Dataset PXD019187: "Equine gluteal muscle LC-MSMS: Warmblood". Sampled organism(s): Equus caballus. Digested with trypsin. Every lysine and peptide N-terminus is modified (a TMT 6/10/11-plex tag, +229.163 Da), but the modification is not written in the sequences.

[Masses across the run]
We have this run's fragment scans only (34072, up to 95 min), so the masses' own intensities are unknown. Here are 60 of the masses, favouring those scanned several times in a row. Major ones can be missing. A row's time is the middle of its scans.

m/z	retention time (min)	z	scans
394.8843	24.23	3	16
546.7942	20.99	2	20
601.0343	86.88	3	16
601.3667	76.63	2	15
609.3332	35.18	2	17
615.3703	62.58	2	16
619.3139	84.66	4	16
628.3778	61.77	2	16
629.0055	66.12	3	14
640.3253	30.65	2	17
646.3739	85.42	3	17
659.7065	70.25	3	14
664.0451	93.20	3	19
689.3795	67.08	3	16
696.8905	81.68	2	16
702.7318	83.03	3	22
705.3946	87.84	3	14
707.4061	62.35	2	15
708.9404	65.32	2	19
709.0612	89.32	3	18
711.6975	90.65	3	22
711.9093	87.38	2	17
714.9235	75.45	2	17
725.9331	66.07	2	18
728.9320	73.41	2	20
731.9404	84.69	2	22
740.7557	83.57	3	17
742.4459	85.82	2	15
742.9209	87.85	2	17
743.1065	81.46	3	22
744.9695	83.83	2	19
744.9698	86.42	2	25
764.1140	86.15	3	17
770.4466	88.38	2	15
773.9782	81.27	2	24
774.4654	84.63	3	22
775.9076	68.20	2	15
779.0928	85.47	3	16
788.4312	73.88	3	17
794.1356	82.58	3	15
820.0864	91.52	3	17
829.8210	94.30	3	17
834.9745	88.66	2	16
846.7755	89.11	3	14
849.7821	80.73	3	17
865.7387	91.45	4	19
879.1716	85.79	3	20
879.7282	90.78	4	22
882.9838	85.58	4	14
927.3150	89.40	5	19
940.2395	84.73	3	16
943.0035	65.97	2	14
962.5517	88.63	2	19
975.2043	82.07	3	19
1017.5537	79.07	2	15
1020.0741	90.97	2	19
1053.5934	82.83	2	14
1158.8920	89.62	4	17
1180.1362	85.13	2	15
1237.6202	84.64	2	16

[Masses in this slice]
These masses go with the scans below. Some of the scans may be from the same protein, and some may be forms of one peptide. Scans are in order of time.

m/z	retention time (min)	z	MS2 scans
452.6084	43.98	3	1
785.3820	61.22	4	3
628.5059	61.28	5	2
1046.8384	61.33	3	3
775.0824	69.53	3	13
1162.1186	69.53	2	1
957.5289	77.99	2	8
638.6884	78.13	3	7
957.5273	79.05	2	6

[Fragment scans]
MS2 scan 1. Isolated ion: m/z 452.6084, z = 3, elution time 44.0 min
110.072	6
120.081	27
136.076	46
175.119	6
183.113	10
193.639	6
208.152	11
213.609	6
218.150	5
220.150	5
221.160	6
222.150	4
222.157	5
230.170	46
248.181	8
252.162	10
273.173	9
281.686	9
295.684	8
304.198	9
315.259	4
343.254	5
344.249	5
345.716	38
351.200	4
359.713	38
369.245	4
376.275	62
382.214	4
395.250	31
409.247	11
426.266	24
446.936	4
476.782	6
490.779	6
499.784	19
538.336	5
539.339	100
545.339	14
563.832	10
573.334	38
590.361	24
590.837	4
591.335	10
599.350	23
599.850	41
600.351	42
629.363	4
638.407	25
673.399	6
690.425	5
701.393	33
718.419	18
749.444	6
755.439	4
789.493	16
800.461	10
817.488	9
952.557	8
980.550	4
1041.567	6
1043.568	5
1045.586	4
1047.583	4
Rank 1: RGFQVYK (confidence 99%)
Peaks accounted for:
110.072	6	?
120.081	27	imm F
136.076	46	imm Y
175.119	6	?
183.113	10	?
193.639	6	b1²⁺
208.152	11	?
213.609	6	?
218.150	5	?
220.150	5	?
221.160	6	?
222.150	4	b2²⁺
222.157	5	?
230.170	46	whole tag
248.181	8	?
252.162	10	?
273.173	9	?
281.686	9	?
295.684	8	b3²⁺
304.198	9	?
315.259	4	?
343.254	5	?
344.249	5	?
345.716	38	?
351.200	4	b4-NH3²⁺
359.713	38	b4²⁺
369.245	4	?
376.275	62	y1
382.214	4	?
395.250	31	?
409.247	11	b5²⁺
426.266	24	b2-NH3
446.936	4	precursor-NH3³⁺
476.782	6	?
490.779	6	b6²⁺
499.784	19	?
538.336	5	?
539.339	100	y2
545.339	14	?
563.832	10	?
573.334	38	b3-NH3
590.361	24	b3
590.837	4	?
591.335	10	?
599.350	23	?
599.850	41	?
600.351	42	?
629.363	4	?
638.407	25	y3
673.399	6	?
690.425	5	a4
701.393	33	b4-NH3
718.419	18	b4
749.444	6	y4-NH3
755.439	4	?
789.493	16	a5
800.461	10	b5-NH3
817.488	9	b5
952.557	8	a6
980.550	4	b6
1041.567	6	?
1043.568	5	?
1045.586	4	?
1047.583	4	?

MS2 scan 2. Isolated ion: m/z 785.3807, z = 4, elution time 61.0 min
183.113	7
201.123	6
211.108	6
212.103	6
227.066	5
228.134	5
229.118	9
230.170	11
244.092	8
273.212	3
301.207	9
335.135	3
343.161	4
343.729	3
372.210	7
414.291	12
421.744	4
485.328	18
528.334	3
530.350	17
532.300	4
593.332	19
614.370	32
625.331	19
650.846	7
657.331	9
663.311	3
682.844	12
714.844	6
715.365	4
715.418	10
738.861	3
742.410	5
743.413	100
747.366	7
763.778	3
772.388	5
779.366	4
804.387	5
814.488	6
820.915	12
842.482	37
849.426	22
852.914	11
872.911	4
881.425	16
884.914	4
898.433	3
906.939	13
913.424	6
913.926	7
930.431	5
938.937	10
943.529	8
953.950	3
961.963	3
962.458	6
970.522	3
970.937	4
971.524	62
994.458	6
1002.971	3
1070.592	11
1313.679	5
Rank 1: ALAEEVEVQDGPNEDGEM[+15.9949]FM[+15.9949]RPGK (confidence 99%)
Peaks accounted for:
183.113	7	?
201.123	6	int EV-CO
211.108	6	int EV-H2O
212.103	6	int PN
227.066	5	?
228.134	5	int VQ
229.118	9	int EV
230.170	11	whole tag
244.092	8	int QD
273.212	3	a1
301.207	9	b1
335.135	3	?
343.161	4	int VQD
343.729	3	y4²⁺
372.210	7	?
414.291	12	b2
421.744	4	?
485.328	18	b3
528.334	3	?
530.350	17	y3
532.300	4	?
593.332	19	?
614.370	32	b4
625.331	19	y9-CH4SO²⁺
650.846	7	?
657.331	9	y9²⁺
663.311	3	?
682.844	12	y10-CH4SO²⁺
714.844	6	y10²⁺
715.365	4	?
715.418	10	a5
738.861	3	?
742.410	5	?
743.413	100	b5
747.366	7	y11-CH4SO²⁺
763.778	3	?
772.388	5	?
779.366	4	y11²⁺
804.387	5	?
814.488	6	a6
820.915	12	?
842.482	37	b6
849.426	22	?
852.914	11	y13-CH4SO²⁺
872.911	4	?
881.425	16	y14-CH4SO²⁺
884.914	4	y13²⁺
898.433	3	?
906.939	13	?
913.424	6	y14²⁺
913.926	7	y14²⁺ iso1
930.431	5	?
938.937	10	y15-CH4SO²⁺
943.529	8	a7
953.950	3	?
961.963	3	?
962.458	6	?
970.522	3	?
970.937	4	y15²⁺
971.524	62	b7
994.458	6	?
1002.971	3	?
1070.592	11	b8
1313.679	5	b10

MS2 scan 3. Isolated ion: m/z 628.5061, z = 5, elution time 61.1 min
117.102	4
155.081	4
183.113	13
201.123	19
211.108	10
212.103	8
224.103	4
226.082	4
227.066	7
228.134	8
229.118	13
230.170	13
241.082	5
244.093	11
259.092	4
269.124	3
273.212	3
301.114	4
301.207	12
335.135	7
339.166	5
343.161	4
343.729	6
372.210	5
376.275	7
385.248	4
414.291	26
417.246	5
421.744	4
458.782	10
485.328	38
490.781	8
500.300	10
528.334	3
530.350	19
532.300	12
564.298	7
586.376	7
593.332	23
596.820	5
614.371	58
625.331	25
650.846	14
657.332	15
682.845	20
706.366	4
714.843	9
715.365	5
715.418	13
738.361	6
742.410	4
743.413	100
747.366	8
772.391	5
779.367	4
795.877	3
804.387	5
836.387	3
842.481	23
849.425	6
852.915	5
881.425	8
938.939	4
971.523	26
Same neutral mass as scan 2, at another charge and at about the same time. Shared peaks include that scan's b5, b6, b7, y3, y4²⁺, y9²⁺, y10²⁺ and y11²⁺.
Rank 1: ALAEEVEVQDGPNEDGEM[+15.9949]FM[+15.9949]RPGK (confidence 99%)
Peaks accounted for:
117.102	4	?
155.081	4	int GP
183.113	13	?
201.123	19	int EV-CO
211.108	10	int EV-H2O
212.103	8	int PN
224.103	4	?
226.082	4	?
227.066	7	?
228.134	8	int VQ
229.118	13	int EV
230.170	13	whole tag
241.082	5	int EE-H2O
244.093	11	int QD
259.092	4	int EE
269.124	3	int GPN
273.212	3	a1
301.114	4	int QDG
301.207	12	b1
335.135	7	?
339.166	5	?
343.161	4	int VQD
343.729	6	y4²⁺
372.210	5	?
376.275	7	y1
385.248	4	y5-CH4SO²⁺
414.291	26	b2
417.246	5	y5²⁺
421.744	4	?
458.782	10	y6-CH4SO²⁺
485.328	38	b3
490.781	8	y6²⁺
500.300	10	?
528.334	3	?
530.350	19	y3
532.300	12	y7-CH4SO²⁺
564.298	7	y7²⁺
586.376	7	a4
593.332	23	?
596.820	5	?
614.371	58	b4
625.331	25	y9-CH4SO²⁺
650.846	14	?
657.332	15	y9²⁺
682.845	20	y10-CH4SO²⁺
706.366	4	?
714.843	9	y10²⁺
715.365	5	?
715.418	13	a5
738.361	6	?
742.410	4	?
743.413	100	b5
747.366	8	y11-CH4SO²⁺
772.391	5	?
779.367	4	y11²⁺
795.877	3	?
804.387	5	y12-CH4SO²⁺
836.387	3	y12²⁺
842.481	23	b6
849.425	6	?
852.915	5	?
881.425	8	?
938.939	4	?
971.523	26	b7

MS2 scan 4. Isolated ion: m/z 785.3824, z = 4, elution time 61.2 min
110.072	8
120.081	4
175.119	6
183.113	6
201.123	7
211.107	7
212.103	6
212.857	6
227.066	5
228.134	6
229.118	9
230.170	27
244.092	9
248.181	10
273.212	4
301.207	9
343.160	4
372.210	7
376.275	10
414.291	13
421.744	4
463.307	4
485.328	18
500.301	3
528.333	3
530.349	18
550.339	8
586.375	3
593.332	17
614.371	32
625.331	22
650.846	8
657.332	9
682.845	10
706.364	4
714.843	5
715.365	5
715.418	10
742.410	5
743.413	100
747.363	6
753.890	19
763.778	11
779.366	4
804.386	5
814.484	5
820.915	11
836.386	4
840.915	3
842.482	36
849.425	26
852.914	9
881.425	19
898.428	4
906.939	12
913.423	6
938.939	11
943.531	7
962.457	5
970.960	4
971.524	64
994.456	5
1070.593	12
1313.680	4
The same neutral mass as scan 3, at another charge and at about the same time. Shared peaks include scan 3's b6, b7, y1, y3, y9²⁺, y10²⁺, y11²⁺ and y12²⁺.
Rank 1: ALAEEVEVQDGPNEDGEM[+15.9949]FM[+15.9949]RPGK (confidence 99%)
Peaks accounted for:
110.072	8	?
120.081	4	imm F
175.119	6	?
183.113	6	?
201.123	7	int EV-CO
211.107	7	int EV-H2O
212.103	6	int PN
212.857	6	?
227.066	5	?
228.134	6	int VQ
229.118	9	int EV
230.170	27	whole tag
244.092	9	int QD
248.181	10	?
273.212	4	a1
301.207	9	b1
343.160	4	int VQD
372.210	7	?
376.275	10	y1
414.291	13	b2
421.744	4	?
463.307	4	?
485.328	18	b3
500.301	3	?
528.333	3	?
530.349	18	y3
550.339	8	?
586.375	3	a4
593.332	17	?
614.371	32	b4
625.331	22	y9-CH4SO²⁺
650.846	8	?
657.332	9	y9²⁺
682.845	10	y10-CH4SO²⁺
706.364	4	?
714.843	5	y10²⁺
715.365	5	?
715.418	10	a5
742.410	5	?
743.413	100	b5
747.363	6	y11-CH4SO²⁺
753.890	19	?
763.778	11	?
779.366	4	y11²⁺
804.386	5	y12-CH4SO²⁺
814.484	5	a6
820.915	11	?
836.386	4	y12²⁺
840.915	3	?
842.482	36	b6
849.425	26	?
852.914	9	?
881.425	19	y14-CH4SO²⁺
898.428	4	?
906.939	12	?
913.423	6	y14²⁺
938.939	11	?
943.531	7	a7
962.457	5	?
970.960	4	?
971.524	64	b7
994.456	5	?
1070.593	12	b8
1313.680	4	b10

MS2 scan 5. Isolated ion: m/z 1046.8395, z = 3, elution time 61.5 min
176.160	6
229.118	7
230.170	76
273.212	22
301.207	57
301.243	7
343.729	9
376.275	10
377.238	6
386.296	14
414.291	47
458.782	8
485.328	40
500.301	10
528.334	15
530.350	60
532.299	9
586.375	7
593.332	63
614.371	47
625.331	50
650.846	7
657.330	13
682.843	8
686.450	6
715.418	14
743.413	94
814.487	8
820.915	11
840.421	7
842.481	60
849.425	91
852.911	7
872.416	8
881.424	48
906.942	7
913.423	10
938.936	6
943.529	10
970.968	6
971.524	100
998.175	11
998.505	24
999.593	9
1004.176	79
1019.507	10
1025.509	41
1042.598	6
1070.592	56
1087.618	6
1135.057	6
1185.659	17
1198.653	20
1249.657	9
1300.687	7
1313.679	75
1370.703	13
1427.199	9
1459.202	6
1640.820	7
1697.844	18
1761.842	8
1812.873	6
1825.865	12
Same neutral mass as scan 3, in a different charge state and at about the same time. Recurring here: scan 3's b4, b5, b6, b7, y1, y3, y4²⁺ and y9²⁺.
Rank 1: ALAEEVEVQDGPNEDGEM[+15.9949]FM[+15.9949]RPGK (confidence 99%)
Peaks accounted for:
176.160	6	?
229.118	7	int EV
230.170	76	whole tag
273.212	22	a1
301.207	57	b1
301.243	7	?
343.729	9	y4²⁺
376.275	10	y1
377.238	6	?
386.296	14	a2
414.291	47	b2
458.782	8	?
485.328	40	b3
500.301	10	?
528.334	15	?
530.350	60	y3
532.299	9	?
586.375	7	a4
593.332	63	?
614.371	47	b4
625.331	50	y9-CH4SO²⁺
650.846	7	?
657.330	13	y9²⁺
682.843	8	?
686.450	6	y4
715.418	14	a5
743.413	94	b5
814.487	8	a6
820.915	11	?
840.421	7	?
842.481	60	b6
849.425	91	?
852.911	7	?
872.416	8	?
881.424	48	y14-CH4SO²⁺
906.942	7	?
913.423	10	y14²⁺
938.936	6	?
943.529	10	a7
970.968	6	?
971.524	100	b7
998.175	11	?
998.505	24	?
999.593	9	?
1004.176	79	?
1019.507	10	?
1025.509	41	precursor-CH4SO³⁺
1042.598	6	a8
1070.592	56	b8
1087.618	6	?
1135.057	6	?
1185.659	17	?
1198.653	20	b9
1249.657	9	y9-CH4SO
1300.687	7	?
1313.679	75	b10
1370.703	13	b11
1427.199	9	?
1459.202	6	?
1640.820	7	?
1697.844	18	?
1761.842	8	y14-CH4SO
1812.873	6	?
1825.865	12	b15

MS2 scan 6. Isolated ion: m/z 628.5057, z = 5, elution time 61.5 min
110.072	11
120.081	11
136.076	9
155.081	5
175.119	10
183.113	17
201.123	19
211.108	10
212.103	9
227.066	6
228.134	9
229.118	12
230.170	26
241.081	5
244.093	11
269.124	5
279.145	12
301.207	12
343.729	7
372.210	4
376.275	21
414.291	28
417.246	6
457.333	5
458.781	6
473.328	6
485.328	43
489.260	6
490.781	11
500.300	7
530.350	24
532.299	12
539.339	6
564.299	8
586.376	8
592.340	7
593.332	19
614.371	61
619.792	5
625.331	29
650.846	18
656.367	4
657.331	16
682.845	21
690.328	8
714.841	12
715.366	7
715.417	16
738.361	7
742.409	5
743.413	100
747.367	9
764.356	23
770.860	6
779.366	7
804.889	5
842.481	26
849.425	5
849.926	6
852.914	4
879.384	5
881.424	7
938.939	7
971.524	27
Same neutral mass as scan 2, at another charge and at about the same time. Shared peaks include scan 2's b5, b6, b7, y3, y4²⁺, y9²⁺, y10²⁺ and y11²⁺.
Rank 1: ALAEEVEVQDGPNEDGEM[+15.9949]FM[+15.9949]RPGK (confidence 99%)
Peaks accounted for:
110.072	11	?
120.081	11	imm F
136.076	9	?
155.081	5	int GP
175.119	10	?
183.113	17	?
201.123	19	int EV-CO
211.108	10	int EV-H2O
212.103	9	int PN
227.066	6	?
228.134	9	int VQ
229.118	12	int EV
230.170	26	whole tag
241.081	5	?
244.093	11	int QD
269.124	5	int GPN
279.145	12	?
301.207	12	b1
343.729	7	y4²⁺
372.210	4	?
376.275	21	y1
414.291	28	b2
417.246	6	y5²⁺
457.333	5	a3
458.781	6	y6-CH4SO²⁺
473.328	6	?
485.328	43	b3
489.260	6	?
490.781	11	y6²⁺
500.300	7	?
530.350	24	y3
532.299	12	y7-CH4SO²⁺
539.339	6	?
564.299	8	y7²⁺
586.376	8	a4
592.340	7	?
593.332	19	?
614.371	61	b4
619.792	5	?
625.331	29	y9-CH4SO²⁺
650.846	18	?
656.367	4	?
657.331	16	y9²⁺
682.845	21	y10-CH4SO²⁺
690.328	8	?
714.841	12	y10²⁺
715.366	7	?
715.417	16	a5
738.361	7	?
742.409	5	?
743.413	100	b5
747.367	9	y11-CH4SO²⁺
764.356	23	?
770.860	6	?
779.366	7	y11²⁺
804.889	5	?
842.481	26	b6
849.425	5	?
849.926	6	?
852.914	4	?
879.384	5	?
881.424	7	?
938.939	7	?
971.524	27	b7

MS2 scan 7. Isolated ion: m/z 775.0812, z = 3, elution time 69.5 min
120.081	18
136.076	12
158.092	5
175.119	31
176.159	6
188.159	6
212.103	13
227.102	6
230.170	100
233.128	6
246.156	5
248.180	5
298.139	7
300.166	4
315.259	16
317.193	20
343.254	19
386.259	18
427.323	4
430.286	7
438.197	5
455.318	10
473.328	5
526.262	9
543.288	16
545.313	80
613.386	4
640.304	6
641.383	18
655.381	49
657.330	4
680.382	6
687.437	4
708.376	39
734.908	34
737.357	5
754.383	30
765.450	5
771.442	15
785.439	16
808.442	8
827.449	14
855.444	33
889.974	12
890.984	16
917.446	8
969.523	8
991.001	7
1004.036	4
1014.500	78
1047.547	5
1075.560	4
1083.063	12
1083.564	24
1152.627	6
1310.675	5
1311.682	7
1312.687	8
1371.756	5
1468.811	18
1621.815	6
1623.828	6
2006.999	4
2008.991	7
Rank 1: LSDYFPKPYPNPEAAR (confidence 99%)
Peaks accounted for:
120.081	18	imm F
136.076	12	imm Y
158.092	5	y1-NH3
175.119	31	y1
176.159	6	?
188.159	6	?
212.103	13	int PN
227.102	6	int PE
230.170	100	whole tag
233.128	6	?
246.156	5	y2
248.180	5	?
298.139	7	int PEA
300.166	4	y3-NH3
315.259	16	a1
317.193	20	y3
343.254	19	b1
386.259	18	?
427.323	4	int PK-CO
430.286	7	b2
438.197	5	int PNPE
455.318	10	int PK
473.328	5	?
526.262	9	y5-NH3
543.288	16	y5
545.313	80	b3
613.386	4	?
640.304	6	y6-NH3
641.383	18	?
655.381	49	b7²⁺
657.330	4	y6
680.382	6	a4
687.437	4	?
708.376	39	b4
734.908	34	y11²⁺
737.357	5	y7-NH3
754.383	30	y7
765.450	5	int YFPK
771.442	15	?
785.439	16	b9²⁺
808.442	8	y12²⁺
827.449	14	a5
855.444	33	b5
889.974	12	y13²⁺
890.984	16	b11²⁺
917.446	8	y8
969.523	8	?
991.001	7	y15²⁺
1004.036	4	b13²⁺
1014.500	78	y9
1047.547	5	?
1075.560	4	?
1083.063	12	?
1083.564	24	?
1152.627	6	?
1310.675	5	?
1311.682	7	?
1312.687	8	?
1371.756	5	y10
1468.811	18	y11
1621.815	6	?
1623.828	6	?
2006.999	4	?
2008.991	7	?

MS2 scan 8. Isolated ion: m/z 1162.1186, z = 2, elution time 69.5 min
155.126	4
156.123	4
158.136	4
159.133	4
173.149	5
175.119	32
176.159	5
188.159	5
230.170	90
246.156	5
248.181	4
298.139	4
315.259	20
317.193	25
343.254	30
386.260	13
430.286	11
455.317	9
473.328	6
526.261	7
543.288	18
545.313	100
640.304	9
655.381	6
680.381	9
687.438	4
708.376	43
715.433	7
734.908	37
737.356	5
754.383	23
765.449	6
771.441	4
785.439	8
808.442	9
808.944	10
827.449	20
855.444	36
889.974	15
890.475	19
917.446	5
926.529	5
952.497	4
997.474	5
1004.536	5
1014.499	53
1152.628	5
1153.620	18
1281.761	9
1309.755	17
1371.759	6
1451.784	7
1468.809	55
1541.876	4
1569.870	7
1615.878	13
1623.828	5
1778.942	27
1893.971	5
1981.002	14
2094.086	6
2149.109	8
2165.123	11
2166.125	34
The same neutral mass as scan 7, at another charge and at about the same time. The peaks in common include that scan's y7, y8, y9, y10, y11, y11²⁺, y12²⁺ and y13²⁺.
Rank 1: LSDYFPKPYPNPEAAR (confidence 99%)
Peaks accounted for:
155.126	4	?
156.123	4	?
158.136	4	?
159.133	4	?
173.149	5	?
175.119	32	y1
176.159	5	?
188.159	5	?
230.170	90	whole tag
246.156	5	y2
248.181	4	?
298.139	4	int PEA
315.259	20	a1
317.193	25	y3
343.254	30	b1
386.260	13	?
430.286	11	b2
455.317	9	int PK
473.328	6	?
526.261	7	y5-NH3
543.288	18	y5
545.313	100	b3
640.304	9	y6-NH3
655.381	6	?
680.381	9	a4
687.438	4	?
708.376	43	b4
715.433	7	int PKPY
734.908	37	y11²⁺
737.356	5	y7-NH3
754.383	23	y7
765.449	6	int YFPK
771.441	4	?
785.439	8	b9²⁺
808.442	9	y12²⁺
808.944	10	y12²⁺ iso1
827.449	20	a5
855.444	36	b5
889.974	15	y13²⁺
890.475	19	y13²⁺ iso1
917.446	5	y8
926.529	5	int PKPYPN
952.497	4	b6
997.474	5	y9-NH3
1004.536	5	?
1014.499	53	y9
1152.628	5	?
1153.620	18	precursor-NH3²⁺
1281.761	9	a7
1309.755	17	b7
1371.759	6	y10
1451.784	7	y11-NH3
1468.809	55	y11
1541.876	4	a9
1569.870	7	b9
1615.878	13	y12
1623.828	5	?
1778.942	27	y13
1893.971	5	y14
1981.002	14	y15
2094.086	6	?
2149.109	8	?
2165.123	11	?
2166.125	34	?

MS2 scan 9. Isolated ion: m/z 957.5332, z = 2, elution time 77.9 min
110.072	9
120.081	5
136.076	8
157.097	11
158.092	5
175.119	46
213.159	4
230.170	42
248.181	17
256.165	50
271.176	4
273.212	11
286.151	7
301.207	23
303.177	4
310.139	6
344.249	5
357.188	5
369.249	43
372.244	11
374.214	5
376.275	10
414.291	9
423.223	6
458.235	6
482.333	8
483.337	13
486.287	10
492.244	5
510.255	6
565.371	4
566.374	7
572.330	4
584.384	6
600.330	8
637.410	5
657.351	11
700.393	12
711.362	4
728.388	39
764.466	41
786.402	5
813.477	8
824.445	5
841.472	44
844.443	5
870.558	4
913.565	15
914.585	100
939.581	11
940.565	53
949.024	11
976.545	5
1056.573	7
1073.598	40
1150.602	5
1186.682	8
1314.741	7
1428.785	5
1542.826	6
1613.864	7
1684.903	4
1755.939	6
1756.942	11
Rank 1: AANNGALPPDLSYIIR (confidence 99%)
Peaks accounted for:
110.072	9	?
120.081	5	?
136.076	8	imm Y
157.097	11	?
158.092	5	y1-NH3
175.119	46	y1
213.159	4	?
230.170	42	whole tag
248.181	17	?
256.165	50	?
271.176	4	y2-NH3
273.212	11	a1
286.151	7	?
301.207	23	b1
303.177	4	?
310.139	6	int PPD
344.249	5	a2
357.188	5	?
369.249	43	?
372.244	11	b2
374.214	5	?
376.275	10	?
414.291	9	?
423.223	6	int LPPD
458.235	6	?
482.333	8	?
483.337	13	?
486.287	10	b3
492.244	5	?
510.255	6	int PPDLS
565.371	4	?
566.374	7	?
572.330	4	?
584.384	6	?
600.330	8	b4
637.410	5	?
657.351	11	b5
700.393	12	a6
711.362	4	b6-NH3
728.388	39	b6
764.466	41	y6
786.402	5	?
813.477	8	a7
824.445	5	b7-NH3
841.472	44	b7
844.443	5	?
870.558	4	?
913.565	15	?
914.585	100	?
939.581	11	?
940.565	53	?
949.024	11	precursor-NH3²⁺
976.545	5	y8
1056.573	7	y9-NH3
1073.598	40	y9
1150.602	5	b10
1186.682	8	y10
1314.741	7	y12
1428.785	5	y13
1542.826	6	y14
1613.864	7	y15
1684.903	4	?
1755.939	6	?
1756.942	11	?

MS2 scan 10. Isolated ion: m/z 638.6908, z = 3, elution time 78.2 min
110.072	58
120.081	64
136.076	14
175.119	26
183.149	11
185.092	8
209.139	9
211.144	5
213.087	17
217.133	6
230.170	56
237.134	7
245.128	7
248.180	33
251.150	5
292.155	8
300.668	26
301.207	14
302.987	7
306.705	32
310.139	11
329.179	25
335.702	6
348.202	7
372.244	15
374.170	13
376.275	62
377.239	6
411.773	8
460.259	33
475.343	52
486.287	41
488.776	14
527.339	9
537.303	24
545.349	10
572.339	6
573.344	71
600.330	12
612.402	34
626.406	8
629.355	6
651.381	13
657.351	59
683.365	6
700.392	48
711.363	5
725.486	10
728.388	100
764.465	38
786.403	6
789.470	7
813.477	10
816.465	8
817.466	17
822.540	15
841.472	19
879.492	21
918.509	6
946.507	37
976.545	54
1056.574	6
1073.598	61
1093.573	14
The same neutral mass as scan 9, in a different charge state and at about the same time. Recurring here: scan 9's b4, b5, b6, b7, y1, y6, y8 and y9.
Rank 1: AANNGALPPDLSYIIR (confidence 99%)
Peaks accounted for:
110.072	58	?
120.081	64	?
136.076	14	imm Y
175.119	26	y1
183.149	11	?
185.092	8	?
209.139	9	?
211.144	5	?
213.087	17	?
217.133	6	?
230.170	56	whole tag
237.134	7	?
245.128	7	?
248.180	33	?
251.150	5	?
292.155	8	?
300.668	26	?
301.207	14	b1
302.987	7	?
306.705	32	?
310.139	11	int PPD
329.179	25	?
335.702	6	?
348.202	7	?
372.244	15	b2
374.170	13	?
376.275	62	?
377.239	6	?
411.773	8	?
460.259	33	?
475.343	52	?
486.287	41	b3
488.776	14	y8²⁺
527.339	9	?
537.303	24	y9²⁺
545.349	10	?
572.339	6	a4
573.344	71	?
600.330	12	b4
612.402	34	?
626.406	8	?
629.355	6	a5
651.381	13	y5
657.351	59	b5
683.365	6	?
700.392	48	a6
711.363	5	b6-NH3
725.486	10	?
728.388	100	b6
764.465	38	y6
786.403	6	?
789.470	7	?
813.477	10	a7
816.465	8	?
817.466	17	?
822.540	15	?
841.472	19	b7
879.492	21	y7
918.509	6	?
946.507	37	?
976.545	54	y8
1056.574	6	y9-NH3
1073.598	61	y9
1093.573	14	?
Likely co-fragmented peptide: TEIPFEFPLHVK (3+), giving 376.275 = y1, 460.259 = b2, 475.343 = y2, 573.344 = b3, 612.402 = y3, 725.486 = y4, 817.466 = b5, 822.540 = y5, 946.507 = b6, 1093.573 = b7

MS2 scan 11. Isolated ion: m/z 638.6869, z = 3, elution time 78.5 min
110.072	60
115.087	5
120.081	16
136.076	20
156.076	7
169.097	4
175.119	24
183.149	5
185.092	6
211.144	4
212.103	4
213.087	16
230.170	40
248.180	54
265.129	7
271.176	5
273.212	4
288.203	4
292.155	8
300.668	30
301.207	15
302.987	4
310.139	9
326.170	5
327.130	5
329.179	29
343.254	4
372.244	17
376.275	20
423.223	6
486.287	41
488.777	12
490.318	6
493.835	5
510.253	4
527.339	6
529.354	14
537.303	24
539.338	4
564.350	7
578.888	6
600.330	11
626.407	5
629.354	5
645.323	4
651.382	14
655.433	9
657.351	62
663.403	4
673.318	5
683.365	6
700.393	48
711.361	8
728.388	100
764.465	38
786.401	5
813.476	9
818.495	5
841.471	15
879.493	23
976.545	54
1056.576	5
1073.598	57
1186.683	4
The same precursor as scan 10 and at about the same time. The peaks in common include that scan's y1, y5, y6, y7, y8, y8²⁺, y9 and y9²⁺.
Rank 1: AANNGALPPDLSYIIR (confidence 99%)
Peaks accounted for:
110.072	60	?
115.087	5	?
120.081	16	?
136.076	20	imm Y
156.076	7	?
169.097	4	?
175.119	24	y1
183.149	5	int LP-CO
185.092	6	int PD-CO
211.144	4	int LP
212.103	4	?
213.087	16	int PD
230.170	40	whole tag
248.180	54	?
265.129	7	?
271.176	5	y2-NH3
273.212	4	a1
288.203	4	y2
292.155	8	?
300.668	30	?
301.207	15	b1
302.987	4	?
310.139	9	int PPD
326.170	5	int PDL
327.130	5	?
329.179	29	?
343.254	4	?
372.244	17	b2
376.275	20	?
423.223	6	int LPPD
486.287	41	b3
488.777	12	y8²⁺
490.318	6	?
493.835	5	?
510.253	4	int PPDLS
527.339	6	?
529.354	14	?
537.303	24	y9²⁺
539.338	4	?
564.350	7	y4
578.888	6	?
600.330	11	b4
626.407	5	?
629.354	5	a5
645.323	4	?
651.382	14	y5
655.433	9	?
657.351	62	b5
663.403	4	?
673.318	5	int PPDLSY
683.365	6	?
700.393	48	a6
711.361	8	b6-NH3
728.388	100	b6
764.465	38	y6
786.401	5	?
813.476	9	a7
818.495	5	?
841.471	15	b7
879.493	23	y7
976.545	54	y8
1056.576	5	y9-NH3
1073.598	57	y9
1186.683	4	y10

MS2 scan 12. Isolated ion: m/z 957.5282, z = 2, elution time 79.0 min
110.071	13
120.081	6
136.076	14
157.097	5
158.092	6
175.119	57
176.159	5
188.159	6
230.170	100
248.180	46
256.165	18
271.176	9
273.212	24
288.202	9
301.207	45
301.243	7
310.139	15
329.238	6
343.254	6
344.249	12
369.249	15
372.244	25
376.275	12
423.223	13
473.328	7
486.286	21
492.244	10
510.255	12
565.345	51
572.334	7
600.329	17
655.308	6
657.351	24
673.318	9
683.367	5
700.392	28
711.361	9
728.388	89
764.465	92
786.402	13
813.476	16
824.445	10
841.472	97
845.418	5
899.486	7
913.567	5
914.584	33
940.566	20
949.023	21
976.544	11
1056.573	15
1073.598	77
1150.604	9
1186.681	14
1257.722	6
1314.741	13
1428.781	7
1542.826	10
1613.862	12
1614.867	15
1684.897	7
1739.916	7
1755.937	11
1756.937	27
Same neutral mass as scan 11, at another charge and at about the same time. Shared peaks include that scan's b6, b7, y1, y2, y6, y8, y9 and y10.
Rank 1: AANNGALPPDLSYIIR (confidence 99%)
Peaks accounted for:
110.071	13	?
120.081	6	?
136.076	14	imm Y
157.097	5	?
158.092	6	y1-NH3
175.119	57	y1
176.159	5	?
188.159	6	?
230.170	100	whole tag
248.180	46	?
256.165	18	?
271.176	9	y2-NH3
273.212	24	a1
288.202	9	y2
301.207	45	b1
301.243	7	?
310.139	15	int PPD
329.238	6	?
343.254	6	?
344.249	12	a2
369.249	15	?
372.244	25	b2
376.275	12	?
423.223	13	int LPPD
473.328	7	?
486.286	21	b3
492.244	10	?
510.255	12	int PPDLS
565.345	51	?
572.334	7	a4
600.329	17	b4
655.308	6	?
657.351	24	b5
673.318	9	int PPDLSY
683.367	5	?
700.392	28	a6
711.361	9	b6-NH3
728.388	89	b6
764.465	92	y6
786.402	13	?
813.476	16	a7
824.445	10	b7-NH3
841.472	97	b7
845.418	5	?
899.486	7	?
913.567	5	?
914.584	33	?
940.566	20	?
949.023	21	precursor-NH3²⁺
976.544	11	y8
1056.573	15	y9-NH3
1073.598	77	y9
1150.604	9	b10
1186.681	14	y10
1257.722	6	y11
1314.741	13	y12
1428.781	7	y13
1542.826	10	y14
1613.862	12	y15
1614.867	15	y15 iso1
1684.897	7	?
1739.916	7	?
1755.937	11	?
1756.937	27	?

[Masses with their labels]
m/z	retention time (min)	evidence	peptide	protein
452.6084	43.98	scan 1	RGFQVYK	CYC1
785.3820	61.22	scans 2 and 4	ALAEEVEVQDGPNEDGEM[+15.9949]FM[+15.9949]RPGK	CYC1
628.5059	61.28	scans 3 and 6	ALAEEVEVQDGPNEDGEM[+15.9949]FM[+15.9949]RPGK	CYC1
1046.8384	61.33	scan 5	ALAEEVEVQDGPNEDGEM[+15.9949]FM[+15.9949]RPGK	CYC1
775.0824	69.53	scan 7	LSDYFPKPYPNPEAAR	CYC1
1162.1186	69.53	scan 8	LSDYFPKPYPNPEAAR	CYC1
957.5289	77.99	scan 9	AANNGALPPDLSYIIR	CYC1
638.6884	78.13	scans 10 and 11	AANNGALPPDLSYIIR	CYC1
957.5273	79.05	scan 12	AANNGALPPDLSYIIR	CYC1

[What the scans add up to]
- Scans 1, 2, 3, 4, 5, 6, 7, 8, 9, 10, 11 and 12: 4 peptides of Cytochrome c1, heme protein, mitochondrial (CYC1, A0A9L0R7C9). These scans cover residues 168-174 and 203-258 of its 381 residues.